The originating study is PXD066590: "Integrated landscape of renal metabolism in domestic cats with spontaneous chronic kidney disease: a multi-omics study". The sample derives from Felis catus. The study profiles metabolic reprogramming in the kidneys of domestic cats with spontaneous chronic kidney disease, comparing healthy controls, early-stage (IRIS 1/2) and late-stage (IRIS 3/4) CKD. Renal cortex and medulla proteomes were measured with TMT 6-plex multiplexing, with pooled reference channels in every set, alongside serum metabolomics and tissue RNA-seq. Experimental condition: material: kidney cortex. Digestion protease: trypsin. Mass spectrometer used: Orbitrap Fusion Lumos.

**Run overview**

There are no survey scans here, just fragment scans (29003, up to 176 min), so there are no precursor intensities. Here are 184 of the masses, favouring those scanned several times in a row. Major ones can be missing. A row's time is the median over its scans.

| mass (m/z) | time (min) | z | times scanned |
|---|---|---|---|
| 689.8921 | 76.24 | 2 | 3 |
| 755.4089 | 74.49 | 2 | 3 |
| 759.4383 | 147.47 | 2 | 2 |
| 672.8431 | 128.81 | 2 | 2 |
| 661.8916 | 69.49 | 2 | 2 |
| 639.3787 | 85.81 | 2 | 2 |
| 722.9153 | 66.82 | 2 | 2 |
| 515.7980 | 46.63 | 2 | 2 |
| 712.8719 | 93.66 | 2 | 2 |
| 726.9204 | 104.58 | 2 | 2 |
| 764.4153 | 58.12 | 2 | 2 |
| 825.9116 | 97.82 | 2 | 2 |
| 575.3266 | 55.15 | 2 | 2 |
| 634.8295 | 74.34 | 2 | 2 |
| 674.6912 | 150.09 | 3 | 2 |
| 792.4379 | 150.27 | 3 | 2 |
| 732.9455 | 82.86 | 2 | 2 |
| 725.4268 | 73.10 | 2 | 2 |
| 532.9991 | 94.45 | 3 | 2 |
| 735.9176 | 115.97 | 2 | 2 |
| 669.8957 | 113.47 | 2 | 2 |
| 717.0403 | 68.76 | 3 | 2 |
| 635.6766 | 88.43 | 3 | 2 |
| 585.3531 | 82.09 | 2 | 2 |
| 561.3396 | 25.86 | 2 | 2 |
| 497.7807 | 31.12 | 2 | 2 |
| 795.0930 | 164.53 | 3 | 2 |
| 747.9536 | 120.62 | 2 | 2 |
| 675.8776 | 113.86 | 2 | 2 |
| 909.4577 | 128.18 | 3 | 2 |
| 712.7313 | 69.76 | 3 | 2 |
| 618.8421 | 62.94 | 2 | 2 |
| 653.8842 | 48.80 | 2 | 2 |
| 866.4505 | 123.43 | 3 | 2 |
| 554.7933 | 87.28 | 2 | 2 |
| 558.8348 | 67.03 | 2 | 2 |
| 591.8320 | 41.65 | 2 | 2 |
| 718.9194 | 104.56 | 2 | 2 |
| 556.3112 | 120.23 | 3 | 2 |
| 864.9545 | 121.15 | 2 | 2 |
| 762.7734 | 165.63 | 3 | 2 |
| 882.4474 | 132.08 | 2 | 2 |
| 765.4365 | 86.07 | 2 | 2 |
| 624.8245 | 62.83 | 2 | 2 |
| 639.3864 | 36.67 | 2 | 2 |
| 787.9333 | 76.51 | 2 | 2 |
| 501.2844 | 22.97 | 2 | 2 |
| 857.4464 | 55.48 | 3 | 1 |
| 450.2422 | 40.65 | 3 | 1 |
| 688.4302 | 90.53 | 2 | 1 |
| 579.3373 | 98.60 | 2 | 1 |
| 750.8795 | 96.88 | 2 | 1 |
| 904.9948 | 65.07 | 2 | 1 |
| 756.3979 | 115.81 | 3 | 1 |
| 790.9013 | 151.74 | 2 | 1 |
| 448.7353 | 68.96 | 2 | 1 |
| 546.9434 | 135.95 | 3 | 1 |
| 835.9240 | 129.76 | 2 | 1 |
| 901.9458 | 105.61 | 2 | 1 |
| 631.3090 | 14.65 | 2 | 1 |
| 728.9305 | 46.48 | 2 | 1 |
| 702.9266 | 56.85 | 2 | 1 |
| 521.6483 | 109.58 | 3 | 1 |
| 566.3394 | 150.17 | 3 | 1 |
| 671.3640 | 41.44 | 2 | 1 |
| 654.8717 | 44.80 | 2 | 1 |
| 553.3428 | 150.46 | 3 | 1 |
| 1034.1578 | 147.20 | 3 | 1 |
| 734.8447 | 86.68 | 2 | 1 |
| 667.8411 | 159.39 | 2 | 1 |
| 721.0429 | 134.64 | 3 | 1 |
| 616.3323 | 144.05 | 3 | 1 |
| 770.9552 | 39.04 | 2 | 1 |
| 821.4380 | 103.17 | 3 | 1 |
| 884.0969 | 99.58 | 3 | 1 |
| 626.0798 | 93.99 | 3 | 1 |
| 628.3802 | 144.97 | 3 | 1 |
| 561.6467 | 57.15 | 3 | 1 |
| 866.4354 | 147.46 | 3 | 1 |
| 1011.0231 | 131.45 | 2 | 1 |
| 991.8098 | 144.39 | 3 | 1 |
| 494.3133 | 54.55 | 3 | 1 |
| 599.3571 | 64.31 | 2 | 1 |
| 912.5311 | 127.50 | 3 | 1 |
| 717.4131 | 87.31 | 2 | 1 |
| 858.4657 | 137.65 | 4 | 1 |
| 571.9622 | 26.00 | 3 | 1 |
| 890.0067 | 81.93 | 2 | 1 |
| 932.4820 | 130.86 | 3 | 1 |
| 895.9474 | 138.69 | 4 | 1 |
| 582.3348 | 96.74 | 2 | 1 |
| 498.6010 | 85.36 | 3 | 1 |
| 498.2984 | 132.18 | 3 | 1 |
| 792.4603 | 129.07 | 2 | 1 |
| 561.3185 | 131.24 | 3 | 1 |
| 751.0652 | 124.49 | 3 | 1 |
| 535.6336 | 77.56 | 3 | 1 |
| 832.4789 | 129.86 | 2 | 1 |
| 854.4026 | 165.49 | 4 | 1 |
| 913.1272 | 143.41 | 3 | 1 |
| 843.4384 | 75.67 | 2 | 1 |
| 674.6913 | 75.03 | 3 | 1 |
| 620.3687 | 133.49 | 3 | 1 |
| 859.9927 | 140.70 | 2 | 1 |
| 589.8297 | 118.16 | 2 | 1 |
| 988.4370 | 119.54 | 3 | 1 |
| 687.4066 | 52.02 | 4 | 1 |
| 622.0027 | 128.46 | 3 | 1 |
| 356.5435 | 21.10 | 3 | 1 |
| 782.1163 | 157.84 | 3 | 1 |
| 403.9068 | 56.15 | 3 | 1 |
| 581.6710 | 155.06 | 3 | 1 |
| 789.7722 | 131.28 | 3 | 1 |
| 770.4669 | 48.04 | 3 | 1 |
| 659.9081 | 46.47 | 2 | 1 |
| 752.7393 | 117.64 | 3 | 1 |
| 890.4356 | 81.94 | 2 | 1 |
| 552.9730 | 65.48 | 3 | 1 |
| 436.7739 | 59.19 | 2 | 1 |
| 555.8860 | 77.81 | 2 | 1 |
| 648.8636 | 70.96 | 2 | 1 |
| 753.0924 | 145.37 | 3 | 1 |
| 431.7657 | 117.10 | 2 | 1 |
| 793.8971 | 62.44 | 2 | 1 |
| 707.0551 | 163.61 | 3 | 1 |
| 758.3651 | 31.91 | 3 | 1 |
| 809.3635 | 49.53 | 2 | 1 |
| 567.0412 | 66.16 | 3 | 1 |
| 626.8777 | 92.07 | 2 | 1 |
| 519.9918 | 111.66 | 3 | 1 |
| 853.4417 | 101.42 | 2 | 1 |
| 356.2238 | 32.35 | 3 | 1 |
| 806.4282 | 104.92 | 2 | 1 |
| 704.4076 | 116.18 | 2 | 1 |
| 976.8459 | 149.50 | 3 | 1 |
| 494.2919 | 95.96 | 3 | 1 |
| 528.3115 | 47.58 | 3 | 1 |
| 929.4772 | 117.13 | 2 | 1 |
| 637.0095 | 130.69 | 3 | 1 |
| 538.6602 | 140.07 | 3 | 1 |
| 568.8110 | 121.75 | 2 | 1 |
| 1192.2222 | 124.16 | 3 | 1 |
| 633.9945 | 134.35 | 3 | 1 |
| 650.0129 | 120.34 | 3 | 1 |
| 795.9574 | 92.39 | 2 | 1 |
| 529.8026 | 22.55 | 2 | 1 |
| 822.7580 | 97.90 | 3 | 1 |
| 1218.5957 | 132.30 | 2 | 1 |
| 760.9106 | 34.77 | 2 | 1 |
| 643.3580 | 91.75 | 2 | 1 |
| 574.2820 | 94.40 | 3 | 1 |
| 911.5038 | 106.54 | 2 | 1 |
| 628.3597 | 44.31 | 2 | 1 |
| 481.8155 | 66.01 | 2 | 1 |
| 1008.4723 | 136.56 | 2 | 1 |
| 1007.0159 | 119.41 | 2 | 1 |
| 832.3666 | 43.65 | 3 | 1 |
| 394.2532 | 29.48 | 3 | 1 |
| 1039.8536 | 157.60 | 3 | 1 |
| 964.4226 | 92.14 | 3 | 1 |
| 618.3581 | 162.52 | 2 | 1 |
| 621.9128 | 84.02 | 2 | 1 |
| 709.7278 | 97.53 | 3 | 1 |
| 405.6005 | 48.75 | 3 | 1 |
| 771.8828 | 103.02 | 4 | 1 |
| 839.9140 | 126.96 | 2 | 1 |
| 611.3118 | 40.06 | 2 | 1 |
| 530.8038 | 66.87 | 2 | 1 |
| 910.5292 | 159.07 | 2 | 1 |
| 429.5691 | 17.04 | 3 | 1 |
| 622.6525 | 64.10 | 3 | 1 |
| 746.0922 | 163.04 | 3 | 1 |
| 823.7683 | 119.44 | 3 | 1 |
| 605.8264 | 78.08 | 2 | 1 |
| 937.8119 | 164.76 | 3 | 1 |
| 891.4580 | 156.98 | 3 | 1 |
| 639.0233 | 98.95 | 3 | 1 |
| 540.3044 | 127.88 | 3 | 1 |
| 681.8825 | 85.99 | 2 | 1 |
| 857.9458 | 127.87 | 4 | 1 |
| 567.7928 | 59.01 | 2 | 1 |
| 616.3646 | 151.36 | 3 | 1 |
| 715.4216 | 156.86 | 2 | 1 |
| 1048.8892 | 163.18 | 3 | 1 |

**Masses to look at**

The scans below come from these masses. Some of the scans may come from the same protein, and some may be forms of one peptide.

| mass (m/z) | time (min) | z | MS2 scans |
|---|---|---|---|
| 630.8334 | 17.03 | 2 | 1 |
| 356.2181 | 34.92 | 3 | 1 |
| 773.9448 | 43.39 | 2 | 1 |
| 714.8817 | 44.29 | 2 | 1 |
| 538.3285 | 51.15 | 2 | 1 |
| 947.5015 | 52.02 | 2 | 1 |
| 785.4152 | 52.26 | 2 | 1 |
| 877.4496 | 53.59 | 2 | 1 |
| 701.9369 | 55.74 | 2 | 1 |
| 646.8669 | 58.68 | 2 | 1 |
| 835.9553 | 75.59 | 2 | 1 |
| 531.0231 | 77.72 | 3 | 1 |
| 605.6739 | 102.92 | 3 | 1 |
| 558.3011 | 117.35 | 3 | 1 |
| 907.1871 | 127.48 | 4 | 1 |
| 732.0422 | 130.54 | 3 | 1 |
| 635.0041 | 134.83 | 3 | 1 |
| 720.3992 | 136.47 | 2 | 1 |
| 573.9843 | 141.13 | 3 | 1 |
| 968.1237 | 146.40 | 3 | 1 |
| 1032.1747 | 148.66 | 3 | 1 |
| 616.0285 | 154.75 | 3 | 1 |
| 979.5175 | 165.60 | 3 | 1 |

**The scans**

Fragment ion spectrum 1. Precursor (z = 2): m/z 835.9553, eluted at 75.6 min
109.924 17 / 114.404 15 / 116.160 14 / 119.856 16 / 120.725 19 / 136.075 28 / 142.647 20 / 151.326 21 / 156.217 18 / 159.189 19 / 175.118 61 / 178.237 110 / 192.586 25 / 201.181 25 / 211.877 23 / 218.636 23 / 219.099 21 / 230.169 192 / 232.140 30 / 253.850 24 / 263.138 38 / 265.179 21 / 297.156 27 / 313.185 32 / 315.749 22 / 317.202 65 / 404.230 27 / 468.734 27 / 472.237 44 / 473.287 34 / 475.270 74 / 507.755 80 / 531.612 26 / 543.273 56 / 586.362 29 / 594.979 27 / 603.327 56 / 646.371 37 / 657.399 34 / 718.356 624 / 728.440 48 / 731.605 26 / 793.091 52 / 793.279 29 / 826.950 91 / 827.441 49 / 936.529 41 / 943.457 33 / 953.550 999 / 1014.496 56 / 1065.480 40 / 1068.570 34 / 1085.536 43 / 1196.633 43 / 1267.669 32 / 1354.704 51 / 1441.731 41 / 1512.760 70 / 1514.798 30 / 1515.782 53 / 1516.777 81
Fragment matches: y10 at 953.550, b5 at 718.356, whole tag at 230.169, parent-H2O 2+ at 826.950, b3 at 475.270, b1 at 317.202, y1 at 175.118, b4 at 603.327, b8 at 1014.496, y14 at 1354.704, parent-NH3 2+ at 827.441, y8 at 728.440, b9 at 1085.536, y12 at 1196.633, y10-NH3 at 936.529, y5 at 473.287, y11 at 1068.570, y7 at 657.399, b7 at 943.457, y13 at 1267.669, internal AALG at 313.185, y2 at 232.140, y6 at 586.362, b2 at 404.230, internal PQA at 297.156
Best candidate: [+229.1629]-SSAQDPQAALGALGR
Confidence in the match: 99%

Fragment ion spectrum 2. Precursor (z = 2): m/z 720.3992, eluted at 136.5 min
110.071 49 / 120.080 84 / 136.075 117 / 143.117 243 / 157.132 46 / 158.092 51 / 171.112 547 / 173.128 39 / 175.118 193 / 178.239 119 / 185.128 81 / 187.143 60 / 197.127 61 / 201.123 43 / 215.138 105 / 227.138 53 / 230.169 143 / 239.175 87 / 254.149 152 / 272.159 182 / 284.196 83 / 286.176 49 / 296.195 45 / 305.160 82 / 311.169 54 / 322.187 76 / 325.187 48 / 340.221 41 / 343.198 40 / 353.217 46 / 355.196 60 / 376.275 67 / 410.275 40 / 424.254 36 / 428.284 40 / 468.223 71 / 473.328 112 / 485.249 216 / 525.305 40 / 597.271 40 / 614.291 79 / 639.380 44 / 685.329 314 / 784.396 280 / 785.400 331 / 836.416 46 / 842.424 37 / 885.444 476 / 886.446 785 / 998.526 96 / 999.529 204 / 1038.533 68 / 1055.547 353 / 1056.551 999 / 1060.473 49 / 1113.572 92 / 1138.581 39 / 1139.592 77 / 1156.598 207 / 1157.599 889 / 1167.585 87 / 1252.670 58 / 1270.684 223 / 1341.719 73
Fragment matches: no ion series assigned
Best candidate: no peptide assigned

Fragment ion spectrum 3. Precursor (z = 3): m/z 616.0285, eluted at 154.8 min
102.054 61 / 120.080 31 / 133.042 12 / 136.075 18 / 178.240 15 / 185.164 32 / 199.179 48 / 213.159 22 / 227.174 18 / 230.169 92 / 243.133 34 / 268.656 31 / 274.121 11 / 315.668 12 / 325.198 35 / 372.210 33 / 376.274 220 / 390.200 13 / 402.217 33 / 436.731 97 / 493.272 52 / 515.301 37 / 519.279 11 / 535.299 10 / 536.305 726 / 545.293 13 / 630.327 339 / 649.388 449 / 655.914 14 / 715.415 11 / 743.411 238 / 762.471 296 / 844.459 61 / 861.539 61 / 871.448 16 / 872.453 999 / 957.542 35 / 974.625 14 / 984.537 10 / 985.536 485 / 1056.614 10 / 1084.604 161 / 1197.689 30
Fragment matches: b6 at 872.453, y2 at 536.305, b7 at 985.536, y3 at 649.388, b4 at 630.327, y4 at 762.471, b5 at 743.411, y1 at 376.274, b8 at 1084.604, whole tag at 230.169, Imm-E at 102.054, y5 at 861.539, a6 at 844.459, internal LL-CO at 199.179, b3 at 515.301, a7 at 957.542, y3 2+ at 325.198, internal LE at 243.133, b2 at 402.217, internal LV-CO at 185.164, y2 2+ at 268.656, b9 at 1197.689, internal LV at 213.159, internal LL at 227.174, y6 at 974.625, Imm-C(cam) at 133.042, a5 at 715.415, y2-NH3 at 519.279, internal LC[+57.0215] at 274.121, a8 at 1056.614
Best candidate: [+229.1629]-GDLDLELVLLC[+57.0215]K[+229.1629]
Confidence in the match: 99%

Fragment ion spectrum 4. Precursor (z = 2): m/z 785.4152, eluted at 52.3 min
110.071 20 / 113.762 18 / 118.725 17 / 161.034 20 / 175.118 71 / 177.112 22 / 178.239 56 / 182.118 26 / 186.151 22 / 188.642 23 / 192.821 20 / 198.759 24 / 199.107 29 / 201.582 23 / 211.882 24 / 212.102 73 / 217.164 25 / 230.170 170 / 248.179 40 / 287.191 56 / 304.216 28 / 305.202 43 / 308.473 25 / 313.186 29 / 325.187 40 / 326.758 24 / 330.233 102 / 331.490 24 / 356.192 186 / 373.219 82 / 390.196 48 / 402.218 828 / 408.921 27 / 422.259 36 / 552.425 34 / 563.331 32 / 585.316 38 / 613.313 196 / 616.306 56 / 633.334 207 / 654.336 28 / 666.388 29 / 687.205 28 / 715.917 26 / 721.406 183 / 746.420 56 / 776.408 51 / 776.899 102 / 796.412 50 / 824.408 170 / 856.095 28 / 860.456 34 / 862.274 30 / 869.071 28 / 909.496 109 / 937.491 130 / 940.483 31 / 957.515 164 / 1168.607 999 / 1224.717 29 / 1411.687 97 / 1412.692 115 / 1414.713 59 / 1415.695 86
Fragment matches: y10 at 1168.607, b2 at 402.218, y5 at 633.334, b4 at 613.313, y3-NH3 at 356.192, b6 at 824.408, whole tag at 230.170, y8 at 957.515, b7 at 937.491, a7 at 909.496, parent-NH3 2+ at 776.899, y3 at 373.219, internal PN at 212.102, y1 at 175.118, y5-NH3 at 616.306, y6 at 746.420, b1 at 287.191, parent-H2O 2+ at 776.408, a6 at 796.412, internal PNI at 325.187, a4 at 585.316, y7 at 860.456, y8-NH3 at 940.483, internal PT at 199.107
Best candidate: [+229.1629]-GDPNPNIPYPTR
Confidence in the match: 99%

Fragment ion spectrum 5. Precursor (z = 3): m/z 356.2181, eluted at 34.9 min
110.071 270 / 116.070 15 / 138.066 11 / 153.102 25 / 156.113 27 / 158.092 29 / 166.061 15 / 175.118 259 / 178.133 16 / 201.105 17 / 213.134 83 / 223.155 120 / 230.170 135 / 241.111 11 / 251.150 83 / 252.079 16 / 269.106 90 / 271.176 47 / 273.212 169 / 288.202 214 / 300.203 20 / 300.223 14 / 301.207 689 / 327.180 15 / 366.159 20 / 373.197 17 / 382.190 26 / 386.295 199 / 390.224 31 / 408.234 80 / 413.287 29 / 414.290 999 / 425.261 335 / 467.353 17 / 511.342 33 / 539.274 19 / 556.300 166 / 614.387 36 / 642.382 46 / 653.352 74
Fragment matches: b2 at 414.290, b1 at 301.207, y3 at 425.261, Imm-H at 110.071, y1 at 175.118, y2 at 288.202, a2 at 386.295, a1 at 273.212, y4 at 556.300, whole tag at 230.170, internal HI-CO at 223.155, internal MH at 269.106, y3 2+ at 213.134, internal HI at 251.150, y3-NH3 at 408.234, y5 at 653.352, y2-NH3 at 271.176, b4 at 642.382, a4 at 614.387, b3 at 511.342, b5 2+ at 390.224, y1-NH3 at 158.092, internal MHI at 382.190, internal PMH at 366.159, y4-NH3 at 539.274, y5 2+ at 327.180, internal MH-CO at 241.111
Best candidate: [+229.1629]-ALPMHIR
Confidence in the match: 99%

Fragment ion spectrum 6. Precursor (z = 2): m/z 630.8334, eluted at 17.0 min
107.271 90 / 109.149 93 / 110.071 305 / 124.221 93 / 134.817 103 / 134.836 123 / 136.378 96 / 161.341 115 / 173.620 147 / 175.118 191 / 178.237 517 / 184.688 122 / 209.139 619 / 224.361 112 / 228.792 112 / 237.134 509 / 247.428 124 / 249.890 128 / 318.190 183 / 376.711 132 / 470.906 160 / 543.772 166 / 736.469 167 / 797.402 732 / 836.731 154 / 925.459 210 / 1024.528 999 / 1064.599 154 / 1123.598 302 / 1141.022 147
Fragment matches: no ion series assigned
Best candidate: unidentified

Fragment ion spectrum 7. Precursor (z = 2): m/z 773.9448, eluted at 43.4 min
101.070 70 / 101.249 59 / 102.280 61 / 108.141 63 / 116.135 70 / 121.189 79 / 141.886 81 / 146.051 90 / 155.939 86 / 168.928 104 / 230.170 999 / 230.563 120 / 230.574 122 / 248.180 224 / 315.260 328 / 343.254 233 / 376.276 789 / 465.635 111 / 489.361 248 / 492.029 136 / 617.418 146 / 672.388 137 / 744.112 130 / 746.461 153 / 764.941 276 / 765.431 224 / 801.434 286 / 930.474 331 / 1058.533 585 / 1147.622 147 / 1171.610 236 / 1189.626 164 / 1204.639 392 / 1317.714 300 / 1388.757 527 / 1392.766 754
Fragment matches: whole tag at 230.170, y1 at 376.276, b8 at 1058.533, y9 at 1204.639, b7 at 930.474, a1 at 315.260, b6 at 801.434, parent-H2O 2+ at 764.941, y2 at 489.361, b9 at 1171.610, b1 at 343.254, parent-NH3 2+ at 765.431, y4 at 746.461, y8 at 1147.622, y3 at 617.418, b5 at 672.388, Imm-Q at 101.070
Best candidate: [+229.1629]-LGGSQEEQIK[+229.1629]
Confidence in the match: 99%

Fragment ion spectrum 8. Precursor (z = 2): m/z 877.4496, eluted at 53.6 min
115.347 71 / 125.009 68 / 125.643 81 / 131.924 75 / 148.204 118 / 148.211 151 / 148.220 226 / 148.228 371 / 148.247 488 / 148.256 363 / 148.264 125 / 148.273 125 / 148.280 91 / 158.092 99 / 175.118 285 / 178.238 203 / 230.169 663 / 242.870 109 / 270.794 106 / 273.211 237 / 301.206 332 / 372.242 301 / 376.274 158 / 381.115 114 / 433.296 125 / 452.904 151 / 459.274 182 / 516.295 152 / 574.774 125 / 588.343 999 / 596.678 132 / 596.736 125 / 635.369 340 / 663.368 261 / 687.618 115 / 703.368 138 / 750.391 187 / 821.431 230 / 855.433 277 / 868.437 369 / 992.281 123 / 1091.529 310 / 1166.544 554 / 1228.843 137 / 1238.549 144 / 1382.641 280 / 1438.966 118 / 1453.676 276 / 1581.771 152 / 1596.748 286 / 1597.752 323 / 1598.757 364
Fragment matches: y5 at 588.343, whole tag at 230.169, b10 at 1166.544, parent-H2O 2+ at 868.437, a5 at 635.369, b1 at 301.206, y10 at 1091.529, b2 at 372.242, y1 at 175.118, y13 at 1382.641, y14 at 1453.676, b5 at 663.368, a1 at 273.211, b7 at 821.431, b6 at 750.391, b3 at 459.274, b4 at 516.295, y6 at 703.368, y1-NH3 at 158.092
Best candidate: [+229.1629]-AASGFSATEDAQTLR
Confidence in the match: 99%

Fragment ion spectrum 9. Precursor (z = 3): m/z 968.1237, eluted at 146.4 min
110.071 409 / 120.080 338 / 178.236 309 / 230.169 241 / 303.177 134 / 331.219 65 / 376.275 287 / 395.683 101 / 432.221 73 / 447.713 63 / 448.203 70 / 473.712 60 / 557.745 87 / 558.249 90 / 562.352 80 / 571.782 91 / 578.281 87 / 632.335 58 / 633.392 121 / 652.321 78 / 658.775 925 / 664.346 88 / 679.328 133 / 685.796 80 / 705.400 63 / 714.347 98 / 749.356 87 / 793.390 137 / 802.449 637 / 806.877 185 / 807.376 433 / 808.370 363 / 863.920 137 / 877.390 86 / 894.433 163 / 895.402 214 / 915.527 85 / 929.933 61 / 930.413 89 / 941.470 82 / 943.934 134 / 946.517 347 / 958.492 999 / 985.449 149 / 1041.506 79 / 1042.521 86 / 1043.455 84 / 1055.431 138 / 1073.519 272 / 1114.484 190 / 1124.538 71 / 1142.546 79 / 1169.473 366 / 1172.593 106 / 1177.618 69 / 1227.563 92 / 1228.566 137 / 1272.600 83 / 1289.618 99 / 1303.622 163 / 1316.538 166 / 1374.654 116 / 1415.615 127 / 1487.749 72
Fragment matches: y8 at 958.492, b8 at 1169.473, b5 at 808.370, Imm-F at 120.080, y9 at 1073.519, whole tag at 230.169, b6 at 895.402, b9 at 1316.538, y11 at 1303.622, b7 at 1055.431, y2 at 303.177, b4 at 679.328, b10 at 1415.615, y12 at 1374.654, y10 at 1172.593, b3 at 578.281, b6-H2O at 877.390, y8-NH3 at 941.470, y11 2+ at 652.321, y3 at 432.221, y13 at 1487.749, y5 at 632.335
Best candidate: [+229.1629]-SC[+57.0215]TTESC[+57.0215]NFVLAMVDPTQTVEQR
Confidence in the match: 99%
Probable co-eluting peptide: [+229.1629]-EFSAETFTFHADLC[+57.0215]TLPEAEK[+229.1629] [z=3] - y1 at 376.275, b4 at 664.346, y4 at 705.400, b5 at 793.390, y5 at 802.449, b6 at 894.433, y6 at 915.527, b7 at 1041.506, b9 at 1289.618

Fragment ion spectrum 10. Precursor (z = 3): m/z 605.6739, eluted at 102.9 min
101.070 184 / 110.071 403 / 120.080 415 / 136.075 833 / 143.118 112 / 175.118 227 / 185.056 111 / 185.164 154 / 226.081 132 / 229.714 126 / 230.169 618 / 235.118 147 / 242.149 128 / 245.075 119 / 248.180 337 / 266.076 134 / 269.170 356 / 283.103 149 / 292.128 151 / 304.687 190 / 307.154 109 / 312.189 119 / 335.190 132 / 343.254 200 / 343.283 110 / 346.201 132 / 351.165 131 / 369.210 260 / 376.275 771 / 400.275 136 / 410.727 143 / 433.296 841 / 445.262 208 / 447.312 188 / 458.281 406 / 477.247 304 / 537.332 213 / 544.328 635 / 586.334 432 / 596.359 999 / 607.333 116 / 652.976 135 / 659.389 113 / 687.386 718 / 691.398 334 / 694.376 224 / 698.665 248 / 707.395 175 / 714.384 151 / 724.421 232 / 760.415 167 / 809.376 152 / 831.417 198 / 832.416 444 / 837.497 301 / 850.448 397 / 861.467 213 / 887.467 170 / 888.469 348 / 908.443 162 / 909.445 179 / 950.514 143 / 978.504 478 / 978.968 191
Fragment matches: y3 at 596.359, y2 at 433.296, Imm-Y at 136.075, y1 at 376.275, b4 at 687.386, whole tag at 230.169, b6 at 978.504, b3 at 586.334, b2 at 458.281, b5 at 850.448, y5 at 837.497, y4 at 724.421, b1 at 343.254, Imm-Q at 101.070, y4-NH3 at 707.395, a6 at 950.514, a4 at 659.389
Best candidate: [+229.1629]-IN[+0.9840]QTYQLQYGK[+229.1629]
Confidence in the match: 99%

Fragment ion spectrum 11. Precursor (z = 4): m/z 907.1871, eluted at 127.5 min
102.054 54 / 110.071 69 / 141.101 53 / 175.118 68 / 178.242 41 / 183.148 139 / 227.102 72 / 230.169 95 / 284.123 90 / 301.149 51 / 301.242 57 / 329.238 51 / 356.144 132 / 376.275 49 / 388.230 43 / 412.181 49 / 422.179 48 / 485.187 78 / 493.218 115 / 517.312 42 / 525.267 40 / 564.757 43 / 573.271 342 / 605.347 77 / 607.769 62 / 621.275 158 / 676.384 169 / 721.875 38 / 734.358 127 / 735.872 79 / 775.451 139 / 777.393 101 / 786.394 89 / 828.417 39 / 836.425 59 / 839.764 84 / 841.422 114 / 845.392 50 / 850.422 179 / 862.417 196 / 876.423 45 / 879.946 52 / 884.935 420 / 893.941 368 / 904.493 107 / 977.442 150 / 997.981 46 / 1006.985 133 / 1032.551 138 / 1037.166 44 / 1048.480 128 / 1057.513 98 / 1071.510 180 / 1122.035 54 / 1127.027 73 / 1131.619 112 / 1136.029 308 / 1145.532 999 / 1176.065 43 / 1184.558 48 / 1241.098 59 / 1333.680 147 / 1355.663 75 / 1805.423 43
Fragment matches: y10 at 1145.532, b14-H2O 2+ at 884.935, b14 2+ at 893.941, y10 2+ at 573.271, b18 2+ at 1136.029, y7 at 862.417, b17 2+ at 1071.510, b13 2+ at 850.422, b4 at 676.384, y5 at 621.275, y8 at 977.442, b10 at 1333.680, b5 at 775.451, b7 at 1032.551, b16 2+ at 1006.985, internal PEE at 356.144, y9 at 1048.480, y6 at 734.358, y4 at 493.218, b13-H2O 2+ at 841.422, b8 at 1131.619, b6 at 904.493, b12-H2O 2+ at 777.393, whole tag at 230.169, internal PAD at 284.123, b12 2+ at 786.394, b11 2+ at 735.872, internal PEEE at 485.187, b3 at 605.347, y12 at 1355.663, b18-H2O 2+ at 1127.027, internal PE at 227.102, Imm-H at 110.071, y1 at 175.118, b20 2+ at 1241.098, a1 at 301.242, Imm-E at 102.054, b1 at 329.238, y7-NH3 at 845.392, internal PADQ at 412.181, y3 at 422.179, b19 2+ at 1184.558, b16-H2O 2+ at 997.981, y10-NH3 2+ at 564.757, internal PADQL at 525.267
Best candidate: [+229.1629]-VFEAVEQVSDHTQSPEEEPIPADQLQASC[+57.0215]R
Confidence in the match: 99%

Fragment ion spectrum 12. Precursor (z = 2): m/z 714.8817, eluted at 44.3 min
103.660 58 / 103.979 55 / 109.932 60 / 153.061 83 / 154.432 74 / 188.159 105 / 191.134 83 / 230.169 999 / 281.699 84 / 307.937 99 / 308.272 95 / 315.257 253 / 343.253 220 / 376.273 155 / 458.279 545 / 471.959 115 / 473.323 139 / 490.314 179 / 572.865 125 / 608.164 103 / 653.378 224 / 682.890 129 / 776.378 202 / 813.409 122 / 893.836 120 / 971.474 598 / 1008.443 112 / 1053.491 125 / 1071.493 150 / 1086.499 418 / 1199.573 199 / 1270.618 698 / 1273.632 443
Fragment matches: whole tag at 230.169, y7 at 971.474, b2 at 458.279, y8 at 1086.499, a1 at 315.257, y4 at 653.378, b1 at 343.253, b5 at 776.378, y3 at 490.314, y1 at 376.273, b8 at 1053.491, y5 at 813.409
Best candidate: [+229.1629]-IDGTC[+57.0215]YGGK[+229.1629]
Confidence in the match: 99%

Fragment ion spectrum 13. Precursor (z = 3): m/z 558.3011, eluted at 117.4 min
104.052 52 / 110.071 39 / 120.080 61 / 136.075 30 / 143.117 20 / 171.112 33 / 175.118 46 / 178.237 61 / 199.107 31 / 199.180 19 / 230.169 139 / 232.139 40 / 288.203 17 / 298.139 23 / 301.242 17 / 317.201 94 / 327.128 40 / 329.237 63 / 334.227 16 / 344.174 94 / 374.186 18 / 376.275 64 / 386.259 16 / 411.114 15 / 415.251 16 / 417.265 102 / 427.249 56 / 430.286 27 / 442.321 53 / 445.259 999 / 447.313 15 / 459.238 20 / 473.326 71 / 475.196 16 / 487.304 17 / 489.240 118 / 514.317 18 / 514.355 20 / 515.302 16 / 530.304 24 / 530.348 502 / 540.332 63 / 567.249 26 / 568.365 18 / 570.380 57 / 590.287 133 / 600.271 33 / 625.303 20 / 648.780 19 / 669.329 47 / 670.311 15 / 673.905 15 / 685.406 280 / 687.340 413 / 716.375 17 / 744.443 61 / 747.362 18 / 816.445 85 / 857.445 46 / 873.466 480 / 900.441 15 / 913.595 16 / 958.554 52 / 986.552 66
Fragment matches: b6 at 873.466, y7 at 687.340, b4 at 685.406, whole tag at 230.169, y6 at 590.287, y5 at 489.240, y7 2+ at 344.174, b5 at 816.445, b7 at 986.552, b1 at 329.237, b3 at 570.380, b2 at 442.321, a7 at 958.554, Imm-M at 104.052, y7-H2O at 669.329, y9 at 857.445, y1 at 175.118, y2 at 232.139, internal GL at 171.112, internal PT at 199.107, internal GL-CO at 143.117, a1 at 301.242, y7-NH3 at 670.311
Best candidate: [+229.1629]-VLQDMGLPTGAEGR
Confidence in the match: 99%

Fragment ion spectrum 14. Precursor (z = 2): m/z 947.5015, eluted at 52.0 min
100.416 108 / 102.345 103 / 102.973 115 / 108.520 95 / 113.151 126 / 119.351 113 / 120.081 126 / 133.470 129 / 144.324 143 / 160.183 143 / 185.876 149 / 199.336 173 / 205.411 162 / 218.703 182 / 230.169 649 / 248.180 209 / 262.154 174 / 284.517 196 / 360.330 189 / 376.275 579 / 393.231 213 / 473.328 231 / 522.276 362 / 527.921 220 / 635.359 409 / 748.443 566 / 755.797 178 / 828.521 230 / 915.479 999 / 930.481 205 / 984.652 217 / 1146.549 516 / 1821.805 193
Fragment matches: whole tag at 230.169, y1 at 376.275, b4 at 748.443, y9 at 1146.549, b3 at 635.359, b2 at 522.276, b1 at 393.231, y7 at 930.481
Best candidate: [+229.1629]-YELISETGGSHDK[+229.1629]
Confidence in the match: 99%

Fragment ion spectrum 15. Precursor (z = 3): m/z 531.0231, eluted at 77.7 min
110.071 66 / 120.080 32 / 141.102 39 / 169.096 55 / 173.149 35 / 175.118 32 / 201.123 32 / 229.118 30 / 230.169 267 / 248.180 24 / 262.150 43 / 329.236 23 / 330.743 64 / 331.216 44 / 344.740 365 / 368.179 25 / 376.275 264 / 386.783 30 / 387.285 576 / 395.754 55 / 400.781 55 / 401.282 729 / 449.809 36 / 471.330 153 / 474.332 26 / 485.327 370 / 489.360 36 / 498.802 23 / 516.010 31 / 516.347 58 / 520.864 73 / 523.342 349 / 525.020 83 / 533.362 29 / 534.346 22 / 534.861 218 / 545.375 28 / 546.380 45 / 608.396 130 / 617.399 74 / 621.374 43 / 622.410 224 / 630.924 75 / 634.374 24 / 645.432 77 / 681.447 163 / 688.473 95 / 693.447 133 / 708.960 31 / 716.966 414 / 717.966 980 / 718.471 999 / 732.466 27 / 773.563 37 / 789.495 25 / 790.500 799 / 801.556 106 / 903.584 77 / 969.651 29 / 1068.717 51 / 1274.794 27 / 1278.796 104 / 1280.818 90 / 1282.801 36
Fragment matches: y5 at 790.500, b3 2+ at 401.282, b5 2+ at 485.327, b2 2+ at 344.740, y2 at 523.342, whole tag at 230.169, y1 at 376.275, y3 at 622.410, b6 2+ at 534.861, y4 at 693.447, b7 2+ at 608.396, b3 at 801.556, b2 at 688.473, parent-H2O 3+ at 525.020, y6 at 903.584, y7 2+ at 630.924, y5 2+ at 395.754, internal PA at 169.096, b6 at 1068.717, b1 at 331.216, internal PA-CO at 141.102, a3 at 773.563, b4 2+ at 449.809, Imm-F at 120.080, b5 at 969.651
Best candidate: [+229.1629]-TK[+229.1629]IPAVFK[+229.1629]
Confidence in the match: 99%

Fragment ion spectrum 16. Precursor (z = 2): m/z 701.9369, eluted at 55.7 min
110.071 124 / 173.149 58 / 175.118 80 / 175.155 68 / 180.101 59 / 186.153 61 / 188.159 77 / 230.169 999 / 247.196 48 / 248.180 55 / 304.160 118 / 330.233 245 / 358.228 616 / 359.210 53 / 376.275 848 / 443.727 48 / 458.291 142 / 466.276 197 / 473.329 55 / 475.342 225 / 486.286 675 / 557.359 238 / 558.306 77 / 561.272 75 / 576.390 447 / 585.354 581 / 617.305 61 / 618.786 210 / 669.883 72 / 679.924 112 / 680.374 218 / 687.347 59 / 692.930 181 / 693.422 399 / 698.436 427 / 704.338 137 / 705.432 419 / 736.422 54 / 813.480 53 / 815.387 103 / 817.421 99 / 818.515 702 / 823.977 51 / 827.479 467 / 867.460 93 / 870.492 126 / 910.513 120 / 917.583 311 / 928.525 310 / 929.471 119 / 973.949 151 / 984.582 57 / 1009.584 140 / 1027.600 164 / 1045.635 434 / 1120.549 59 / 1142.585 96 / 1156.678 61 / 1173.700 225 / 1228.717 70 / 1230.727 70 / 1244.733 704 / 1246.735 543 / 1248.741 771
Fragment matches: whole tag at 230.169, y1 at 376.275, y5 at 818.515, b2 at 486.286, b1 at 358.228, b3 at 585.354, b5 at 827.479, y3 at 576.390, y7 at 1045.635, b4 at 698.436, y4 at 705.432, parent-NH3 2+ at 693.422, y6 at 917.583, b6 at 928.525, a1 at 330.233, a3 at 557.359, y2 at 475.342, parent-H2O 2+ at 692.930, b7 at 1027.600, a2 at 458.291, b7-H2O at 1009.584, b6-H2O at 910.513
Best candidate: [+229.1629]-QQVLETVK[+229.1629]
Confidence in the match: 99%

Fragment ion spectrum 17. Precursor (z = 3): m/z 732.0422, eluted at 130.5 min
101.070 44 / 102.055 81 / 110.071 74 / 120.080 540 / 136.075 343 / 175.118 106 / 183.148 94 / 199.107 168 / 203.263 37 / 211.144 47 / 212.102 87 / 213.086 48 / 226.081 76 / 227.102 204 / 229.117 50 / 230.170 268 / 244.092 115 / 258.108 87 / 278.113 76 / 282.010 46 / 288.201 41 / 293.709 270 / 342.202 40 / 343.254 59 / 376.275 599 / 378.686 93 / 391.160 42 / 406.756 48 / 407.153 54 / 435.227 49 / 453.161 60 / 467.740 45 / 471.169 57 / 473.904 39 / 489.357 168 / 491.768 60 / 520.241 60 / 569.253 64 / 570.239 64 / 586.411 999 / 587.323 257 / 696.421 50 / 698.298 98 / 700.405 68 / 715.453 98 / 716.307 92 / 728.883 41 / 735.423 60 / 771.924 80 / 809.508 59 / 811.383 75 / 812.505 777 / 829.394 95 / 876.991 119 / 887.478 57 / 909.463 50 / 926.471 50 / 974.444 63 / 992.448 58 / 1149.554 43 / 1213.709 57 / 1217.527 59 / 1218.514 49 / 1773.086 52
Fragment matches: y3 at 586.411, y5 at 812.505, y1 at 376.275, Imm-F at 120.080, Imm-Y at 136.075, y3 2+ at 293.709, whole tag at 230.170, internal PE at 227.102, internal PE-CO at 199.107, y2 at 489.357, internal NE at 244.092, b6-H2O at 698.298, y4 at 715.453, b7 at 829.394, internal PI-CO at 183.148, b6 at 716.307, b2 at 258.108, Imm-E at 102.055, internal NE-H2O at 226.081, internal YN at 278.113, b7-H2O at 811.383, b5-NH3 at 570.239, b5-H2O at 569.253, b8-H2O at 974.444, internal ELYN at 520.241, b10-H2O at 1217.527, b8 at 992.448, b4-NH3 at 471.169, internal YNE at 407.153, internal EV at 229.117, b10-NH3 at 1218.514, y5 2+ at 406.756, internal PI at 211.144, a1 at 101.070, internal NEF at 391.160, internal VEL at 342.202
Best candidate: QETEVELYNEFPEPIK[+229.1629]
Confidence in the match: 99%

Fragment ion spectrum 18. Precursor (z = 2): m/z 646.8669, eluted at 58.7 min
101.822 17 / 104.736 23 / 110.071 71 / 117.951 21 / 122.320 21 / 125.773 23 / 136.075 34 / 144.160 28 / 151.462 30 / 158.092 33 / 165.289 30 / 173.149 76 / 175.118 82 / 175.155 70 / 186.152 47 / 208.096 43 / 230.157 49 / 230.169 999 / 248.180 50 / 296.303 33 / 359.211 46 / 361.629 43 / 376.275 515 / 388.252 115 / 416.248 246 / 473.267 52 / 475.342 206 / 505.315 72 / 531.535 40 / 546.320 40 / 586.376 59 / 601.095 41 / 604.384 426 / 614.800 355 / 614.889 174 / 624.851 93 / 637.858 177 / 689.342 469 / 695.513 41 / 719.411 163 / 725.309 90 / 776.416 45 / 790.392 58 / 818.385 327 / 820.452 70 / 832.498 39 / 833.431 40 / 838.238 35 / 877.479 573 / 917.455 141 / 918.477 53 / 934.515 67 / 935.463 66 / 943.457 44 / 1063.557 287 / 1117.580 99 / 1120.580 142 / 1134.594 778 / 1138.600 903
Fragment matches: whole tag at 230.169, y6 at 877.479, y1 at 376.275, b4 at 689.342, y3 at 604.384, b5 at 818.385, b1 at 416.248, y2 at 475.342, parent-H2O 2+ at 637.858, y4 at 719.411, b6 at 917.455, a1 at 388.252, y5 at 820.452, y3-H2O at 586.376, a5 at 790.392, b2 at 473.267, a3 at 546.320
Best candidate: [+229.1629]-WGTDEVK[+229.1629]
Confidence in the match: 99%

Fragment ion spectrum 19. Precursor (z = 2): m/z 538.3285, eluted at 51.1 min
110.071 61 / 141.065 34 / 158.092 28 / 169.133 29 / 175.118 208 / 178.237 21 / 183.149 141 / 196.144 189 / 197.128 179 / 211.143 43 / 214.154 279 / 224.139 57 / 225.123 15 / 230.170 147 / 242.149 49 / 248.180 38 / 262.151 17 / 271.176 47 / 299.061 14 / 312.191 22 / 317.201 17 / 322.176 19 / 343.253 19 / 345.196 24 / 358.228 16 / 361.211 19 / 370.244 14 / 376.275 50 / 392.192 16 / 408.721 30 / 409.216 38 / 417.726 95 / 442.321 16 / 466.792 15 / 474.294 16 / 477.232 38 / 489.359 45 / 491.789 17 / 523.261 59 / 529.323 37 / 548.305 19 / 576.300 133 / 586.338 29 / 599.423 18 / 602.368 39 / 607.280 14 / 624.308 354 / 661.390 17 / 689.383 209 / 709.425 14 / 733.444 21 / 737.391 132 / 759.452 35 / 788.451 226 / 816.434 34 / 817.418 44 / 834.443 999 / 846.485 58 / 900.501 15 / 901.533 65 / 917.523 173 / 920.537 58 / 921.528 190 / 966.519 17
Fragment matches: b5 at 788.451, b4 at 689.383, y1 at 175.118, whole tag at 230.170, b3 at 576.300, b6 at 901.533, y2-NH3 at 271.176, b2 at 477.232, parent-H2O 2+ at 529.323, y6 at 759.452, y1-NH3 at 158.092, a3 at 548.305, y5 at 599.423, a4 at 661.390, b1 at 317.201, y3-NH3 at 370.244
Best candidate: [+229.1629]-SC[+57.0215]VIVIR
Confidence in the match: 95%
Next best: [+229.1629]-SC[+57.0215]VIVLR, probability 5%
I/L variants: identical fragment masses.

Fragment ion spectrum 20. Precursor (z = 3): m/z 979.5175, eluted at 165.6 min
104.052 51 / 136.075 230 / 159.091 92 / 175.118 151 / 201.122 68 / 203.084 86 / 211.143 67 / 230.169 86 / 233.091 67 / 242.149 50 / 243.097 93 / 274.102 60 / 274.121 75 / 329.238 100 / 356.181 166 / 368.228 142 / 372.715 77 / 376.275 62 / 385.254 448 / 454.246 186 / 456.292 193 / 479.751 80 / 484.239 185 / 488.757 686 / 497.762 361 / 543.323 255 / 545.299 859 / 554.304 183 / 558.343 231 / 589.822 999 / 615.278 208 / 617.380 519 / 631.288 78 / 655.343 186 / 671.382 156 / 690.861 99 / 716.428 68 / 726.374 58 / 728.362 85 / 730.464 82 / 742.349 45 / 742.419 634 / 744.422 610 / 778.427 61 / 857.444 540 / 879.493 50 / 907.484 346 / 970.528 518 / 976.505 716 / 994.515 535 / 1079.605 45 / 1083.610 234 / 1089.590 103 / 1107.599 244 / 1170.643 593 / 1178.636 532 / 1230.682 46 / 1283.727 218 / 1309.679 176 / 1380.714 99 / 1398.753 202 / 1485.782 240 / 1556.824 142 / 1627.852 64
Fragment matches: b7-H2O at 976.505, y7 at 742.419, b5 at 744.422, y11 at 1170.643, y8 at 857.444, b7 at 994.515, b9 at 1178.636, y9 at 970.528, y3 at 385.254, b6 at 907.484, y5 at 543.323, b8 at 1107.599, y14 at 1485.782, y10 at 1083.610, b4 at 558.343, Imm-Y at 136.075, y12 at 1283.727, y13 at 1398.753, y4 at 456.292, b10 at 1309.679, y6 at 671.382, y1 at 175.118, y3-NH3 at 368.228, y15 at 1556.824, b8-H2O at 1089.590, b1 at 329.238, b11 at 1380.714, Imm-W at 159.091, internal AM at 203.084, whole tag at 230.169, internal AMA at 274.121, a5 at 716.428, internal SL at 201.122, internal PL at 211.143, y16 at 1627.852, internal ASD at 274.102, Imm-M at 104.052, a6 at 879.493, a8 at 1079.605
Best candidate: [+229.1629]-VAGTWYSLAMAASDISLLDAQSAPLR
Confidence in the match: 99%

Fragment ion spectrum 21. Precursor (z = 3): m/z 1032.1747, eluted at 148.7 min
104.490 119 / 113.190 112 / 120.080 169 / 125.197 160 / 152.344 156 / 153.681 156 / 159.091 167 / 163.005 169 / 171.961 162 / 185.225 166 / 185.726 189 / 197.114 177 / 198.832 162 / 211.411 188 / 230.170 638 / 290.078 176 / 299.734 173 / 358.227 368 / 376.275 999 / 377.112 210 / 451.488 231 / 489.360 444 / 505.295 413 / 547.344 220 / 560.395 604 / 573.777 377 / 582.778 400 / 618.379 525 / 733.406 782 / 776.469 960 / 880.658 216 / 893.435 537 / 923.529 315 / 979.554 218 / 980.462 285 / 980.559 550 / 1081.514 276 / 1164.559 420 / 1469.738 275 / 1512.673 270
Fragment matches: y1 at 376.275, y5 at 776.469, b4 at 733.406, whole tag at 230.170, y3 at 560.395, y7 at 980.559, b5 at 893.435, b3 at 618.379, y2 at 489.360, b8-H2O at 1164.559, b2 at 505.295, b1 at 358.227, y6 at 923.529, b6 at 980.462, b7 at 1081.514, y11 at 1469.738, b11 at 1512.673, internal C[+57.0215]E at 290.078, Imm-F at 120.080
Best candidate: [+229.1629]-QFLDC[+57.0215]STTQSDLSLC[+57.0215]EGFSEALK[+229.1629]
Confidence in the match: 99%

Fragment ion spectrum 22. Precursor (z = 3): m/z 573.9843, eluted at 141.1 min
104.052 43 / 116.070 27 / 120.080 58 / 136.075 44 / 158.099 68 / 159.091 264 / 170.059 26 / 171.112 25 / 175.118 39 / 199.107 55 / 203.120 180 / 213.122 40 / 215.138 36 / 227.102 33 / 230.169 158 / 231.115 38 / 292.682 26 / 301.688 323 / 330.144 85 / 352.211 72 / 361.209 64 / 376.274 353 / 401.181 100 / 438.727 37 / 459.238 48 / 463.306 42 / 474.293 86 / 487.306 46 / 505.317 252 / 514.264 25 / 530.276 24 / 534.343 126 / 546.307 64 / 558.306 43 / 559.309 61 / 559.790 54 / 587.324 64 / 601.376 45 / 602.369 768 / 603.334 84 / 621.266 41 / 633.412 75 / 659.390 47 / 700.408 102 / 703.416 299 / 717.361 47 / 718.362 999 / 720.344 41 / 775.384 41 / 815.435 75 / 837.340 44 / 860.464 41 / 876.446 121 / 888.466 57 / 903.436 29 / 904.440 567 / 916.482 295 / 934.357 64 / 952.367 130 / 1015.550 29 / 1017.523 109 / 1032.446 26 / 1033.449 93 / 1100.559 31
Fragment matches: b4 at 718.362, y3 at 602.369, b5 at 904.440, y1 at 376.274, y3 2+ at 301.688, y4 at 703.416, Imm-W at 159.091, y2 at 505.317, whole tag at 230.169, a5 at 876.446, b6 at 1017.523, b2 at 474.293, b3 at 603.334, y4 2+ at 352.211, b1 at 361.209, y7 2+ at 559.309, internal TP at 199.107, y2-H2O at 487.306, Imm-M at 104.052, parent 2+ at 860.464, internal IT at 215.138, internal PE at 227.102, b7-H2O at 1100.559, y3-H2O 2+ at 292.682, internal TP-CO at 171.112
Best candidate: [+229.1629]-MLEDWITPEK[+229.1629]
Confidence in the match: 99%

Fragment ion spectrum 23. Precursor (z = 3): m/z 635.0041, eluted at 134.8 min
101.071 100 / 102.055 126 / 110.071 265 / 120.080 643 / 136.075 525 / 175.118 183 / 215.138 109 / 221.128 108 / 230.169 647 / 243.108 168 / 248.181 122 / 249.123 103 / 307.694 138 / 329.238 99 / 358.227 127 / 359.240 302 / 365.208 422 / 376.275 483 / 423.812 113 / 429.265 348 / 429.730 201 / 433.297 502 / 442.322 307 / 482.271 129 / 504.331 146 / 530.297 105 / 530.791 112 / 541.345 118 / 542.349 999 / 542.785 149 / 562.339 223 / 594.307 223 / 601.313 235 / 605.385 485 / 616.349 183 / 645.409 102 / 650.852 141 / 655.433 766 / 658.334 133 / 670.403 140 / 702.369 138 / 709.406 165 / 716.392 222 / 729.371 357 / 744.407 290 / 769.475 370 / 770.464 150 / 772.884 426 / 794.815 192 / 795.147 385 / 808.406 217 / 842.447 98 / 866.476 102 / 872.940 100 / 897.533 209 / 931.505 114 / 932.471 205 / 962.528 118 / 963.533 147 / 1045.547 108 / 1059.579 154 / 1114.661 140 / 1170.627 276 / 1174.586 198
Fragment matches: whole tag at 230.169, b11 2+ at 772.884, b4 2+ at 365.208, y3 at 359.240, b8 2+ at 594.307, y6 at 716.392, b12 2+ at 808.406, y8 at 932.471, b5 2+ at 429.730, y10 at 1174.586, y1 at 175.118, b9 2+ at 650.852, b3 2+ at 307.694, Imm-E at 102.055, y9 at 1045.547
Best candidate: [+229.1629]-LRDDELSELEDALR
Confidence in the match: 99%

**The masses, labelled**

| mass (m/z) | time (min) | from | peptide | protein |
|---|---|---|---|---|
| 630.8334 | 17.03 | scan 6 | unlabelled | - |
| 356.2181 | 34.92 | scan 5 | [+229.1629]-ALPMHIR | LGB of Bos taurus, a contaminant |
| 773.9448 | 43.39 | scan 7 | [+229.1629]-LGGSQEEQIK[+229.1629] | TALDO1 |
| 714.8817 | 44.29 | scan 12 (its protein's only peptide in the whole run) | [+229.1629]-IDGTC[+57.0215]YGGK[+229.1629] | Beta-defensin 1 (A0ABI7VVP4) (rests on one peptide) |
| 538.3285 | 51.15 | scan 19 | [+229.1629]-SC[+57.0215]VIVIR | ILF3 |
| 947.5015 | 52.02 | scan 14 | [+229.1629]-YELISETGGSHDK[+229.1629] | ILF3 |
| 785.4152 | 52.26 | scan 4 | [+229.1629]-GDPNPNIPYPTR | Carnitine palmitoyltransferase 1A (A0ABI8ASE5) |
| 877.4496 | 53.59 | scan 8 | [+229.1629]-AASGFSATEDAQTLR | ANXA5 |
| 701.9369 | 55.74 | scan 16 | [+229.1629]-QQVLETVK[+229.1629] | ENPEP |
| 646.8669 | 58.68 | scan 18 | [+229.1629]-WGTDEVK[+229.1629] | ANXA5 |
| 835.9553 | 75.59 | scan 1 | [+229.1629]-SSAQDPQAALGALGR | VARS1 |
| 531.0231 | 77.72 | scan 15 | [+229.1629]-TK[+229.1629]IPAVFK[+229.1629] | LGB of Bos taurus, a contaminant |
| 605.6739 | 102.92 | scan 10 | [+229.1629]-IN[+0.9840]QTYQLQYGK[+229.1629] | ANXA5 |
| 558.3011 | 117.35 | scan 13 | [+229.1629]-VLQDMGLPTGAEGR | ILF3 |
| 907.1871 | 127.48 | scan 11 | [+229.1629]-VFEAVEQVSDHTQSPEEEPIPADQLQASC[+57.0215]R | DPEP1 |
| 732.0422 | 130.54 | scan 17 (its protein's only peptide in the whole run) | QETEVELYNEFPEPIK[+229.1629] | RAB7A (rests on one peptide) |
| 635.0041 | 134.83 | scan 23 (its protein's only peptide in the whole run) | [+229.1629]-LRDDELSELEDALR | TRADD (rests on one peptide) |
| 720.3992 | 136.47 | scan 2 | unlabelled | - |
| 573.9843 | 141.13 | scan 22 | [+229.1629]-MLEDWITPEK[+229.1629] | ENPEP |
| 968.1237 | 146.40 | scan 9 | [+229.1629]-SC[+57.0215]TTESC[+57.0215]NFVLAMVDPTQTVEQR | Carnitine palmitoyltransferase 1A (A0ABI8ASE5) |
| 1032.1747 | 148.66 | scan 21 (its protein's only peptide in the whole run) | [+229.1629]-QFLDC[+57.0215]STTQSDLSLC[+57.0215]EGFSEALK[+229.1629] | CHCHD10 (rests on one peptide) |
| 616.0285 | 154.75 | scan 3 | [+229.1629]-GDLDLELVLLC[+57.0215]K[+229.1629] | ILF3 |
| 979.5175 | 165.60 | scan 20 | [+229.1629]-VAGTWYSLAMAASDISLLDAQSAPLR | LGB of Bos taurus, a contaminant |

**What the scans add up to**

- Scans 3, 13, 14 and 19: 4 peptides of Interleukin enhancer binding factor 3 (ILF3, A0ABI7Y6I6). These scans cover residues 106-117, 225-231, 461-474 and 545-557 of its 706 residues.
- Scans 4 and 9: 2 peptides of Carnitine palmitoyltransferase 1A (A0ABI8ASE5). These scans cover residues 588-599 and 689-711 of its 855 residues.
- Scans 5, 15 and 20: 3 peptides of Beta-lactoglobulin (LGB, P02754, Bos taurus), a common contaminant. These scans cover residues 31-56, 92-99 and 158-164 of its 178 residues.
- Scans 8, 10 and 18: 3 peptides of Annexin (ANXA5, A0ABI7ZFW7). These scans cover residues 31-45, 145-155 and 207-213 of its 340 residues.
- Scans 16 and 22: 2 peptides of Aminopeptidase (ENPEP, A0ABI7YXB6). These scans cover residues 483-492 and 921-928 of its 952 residues.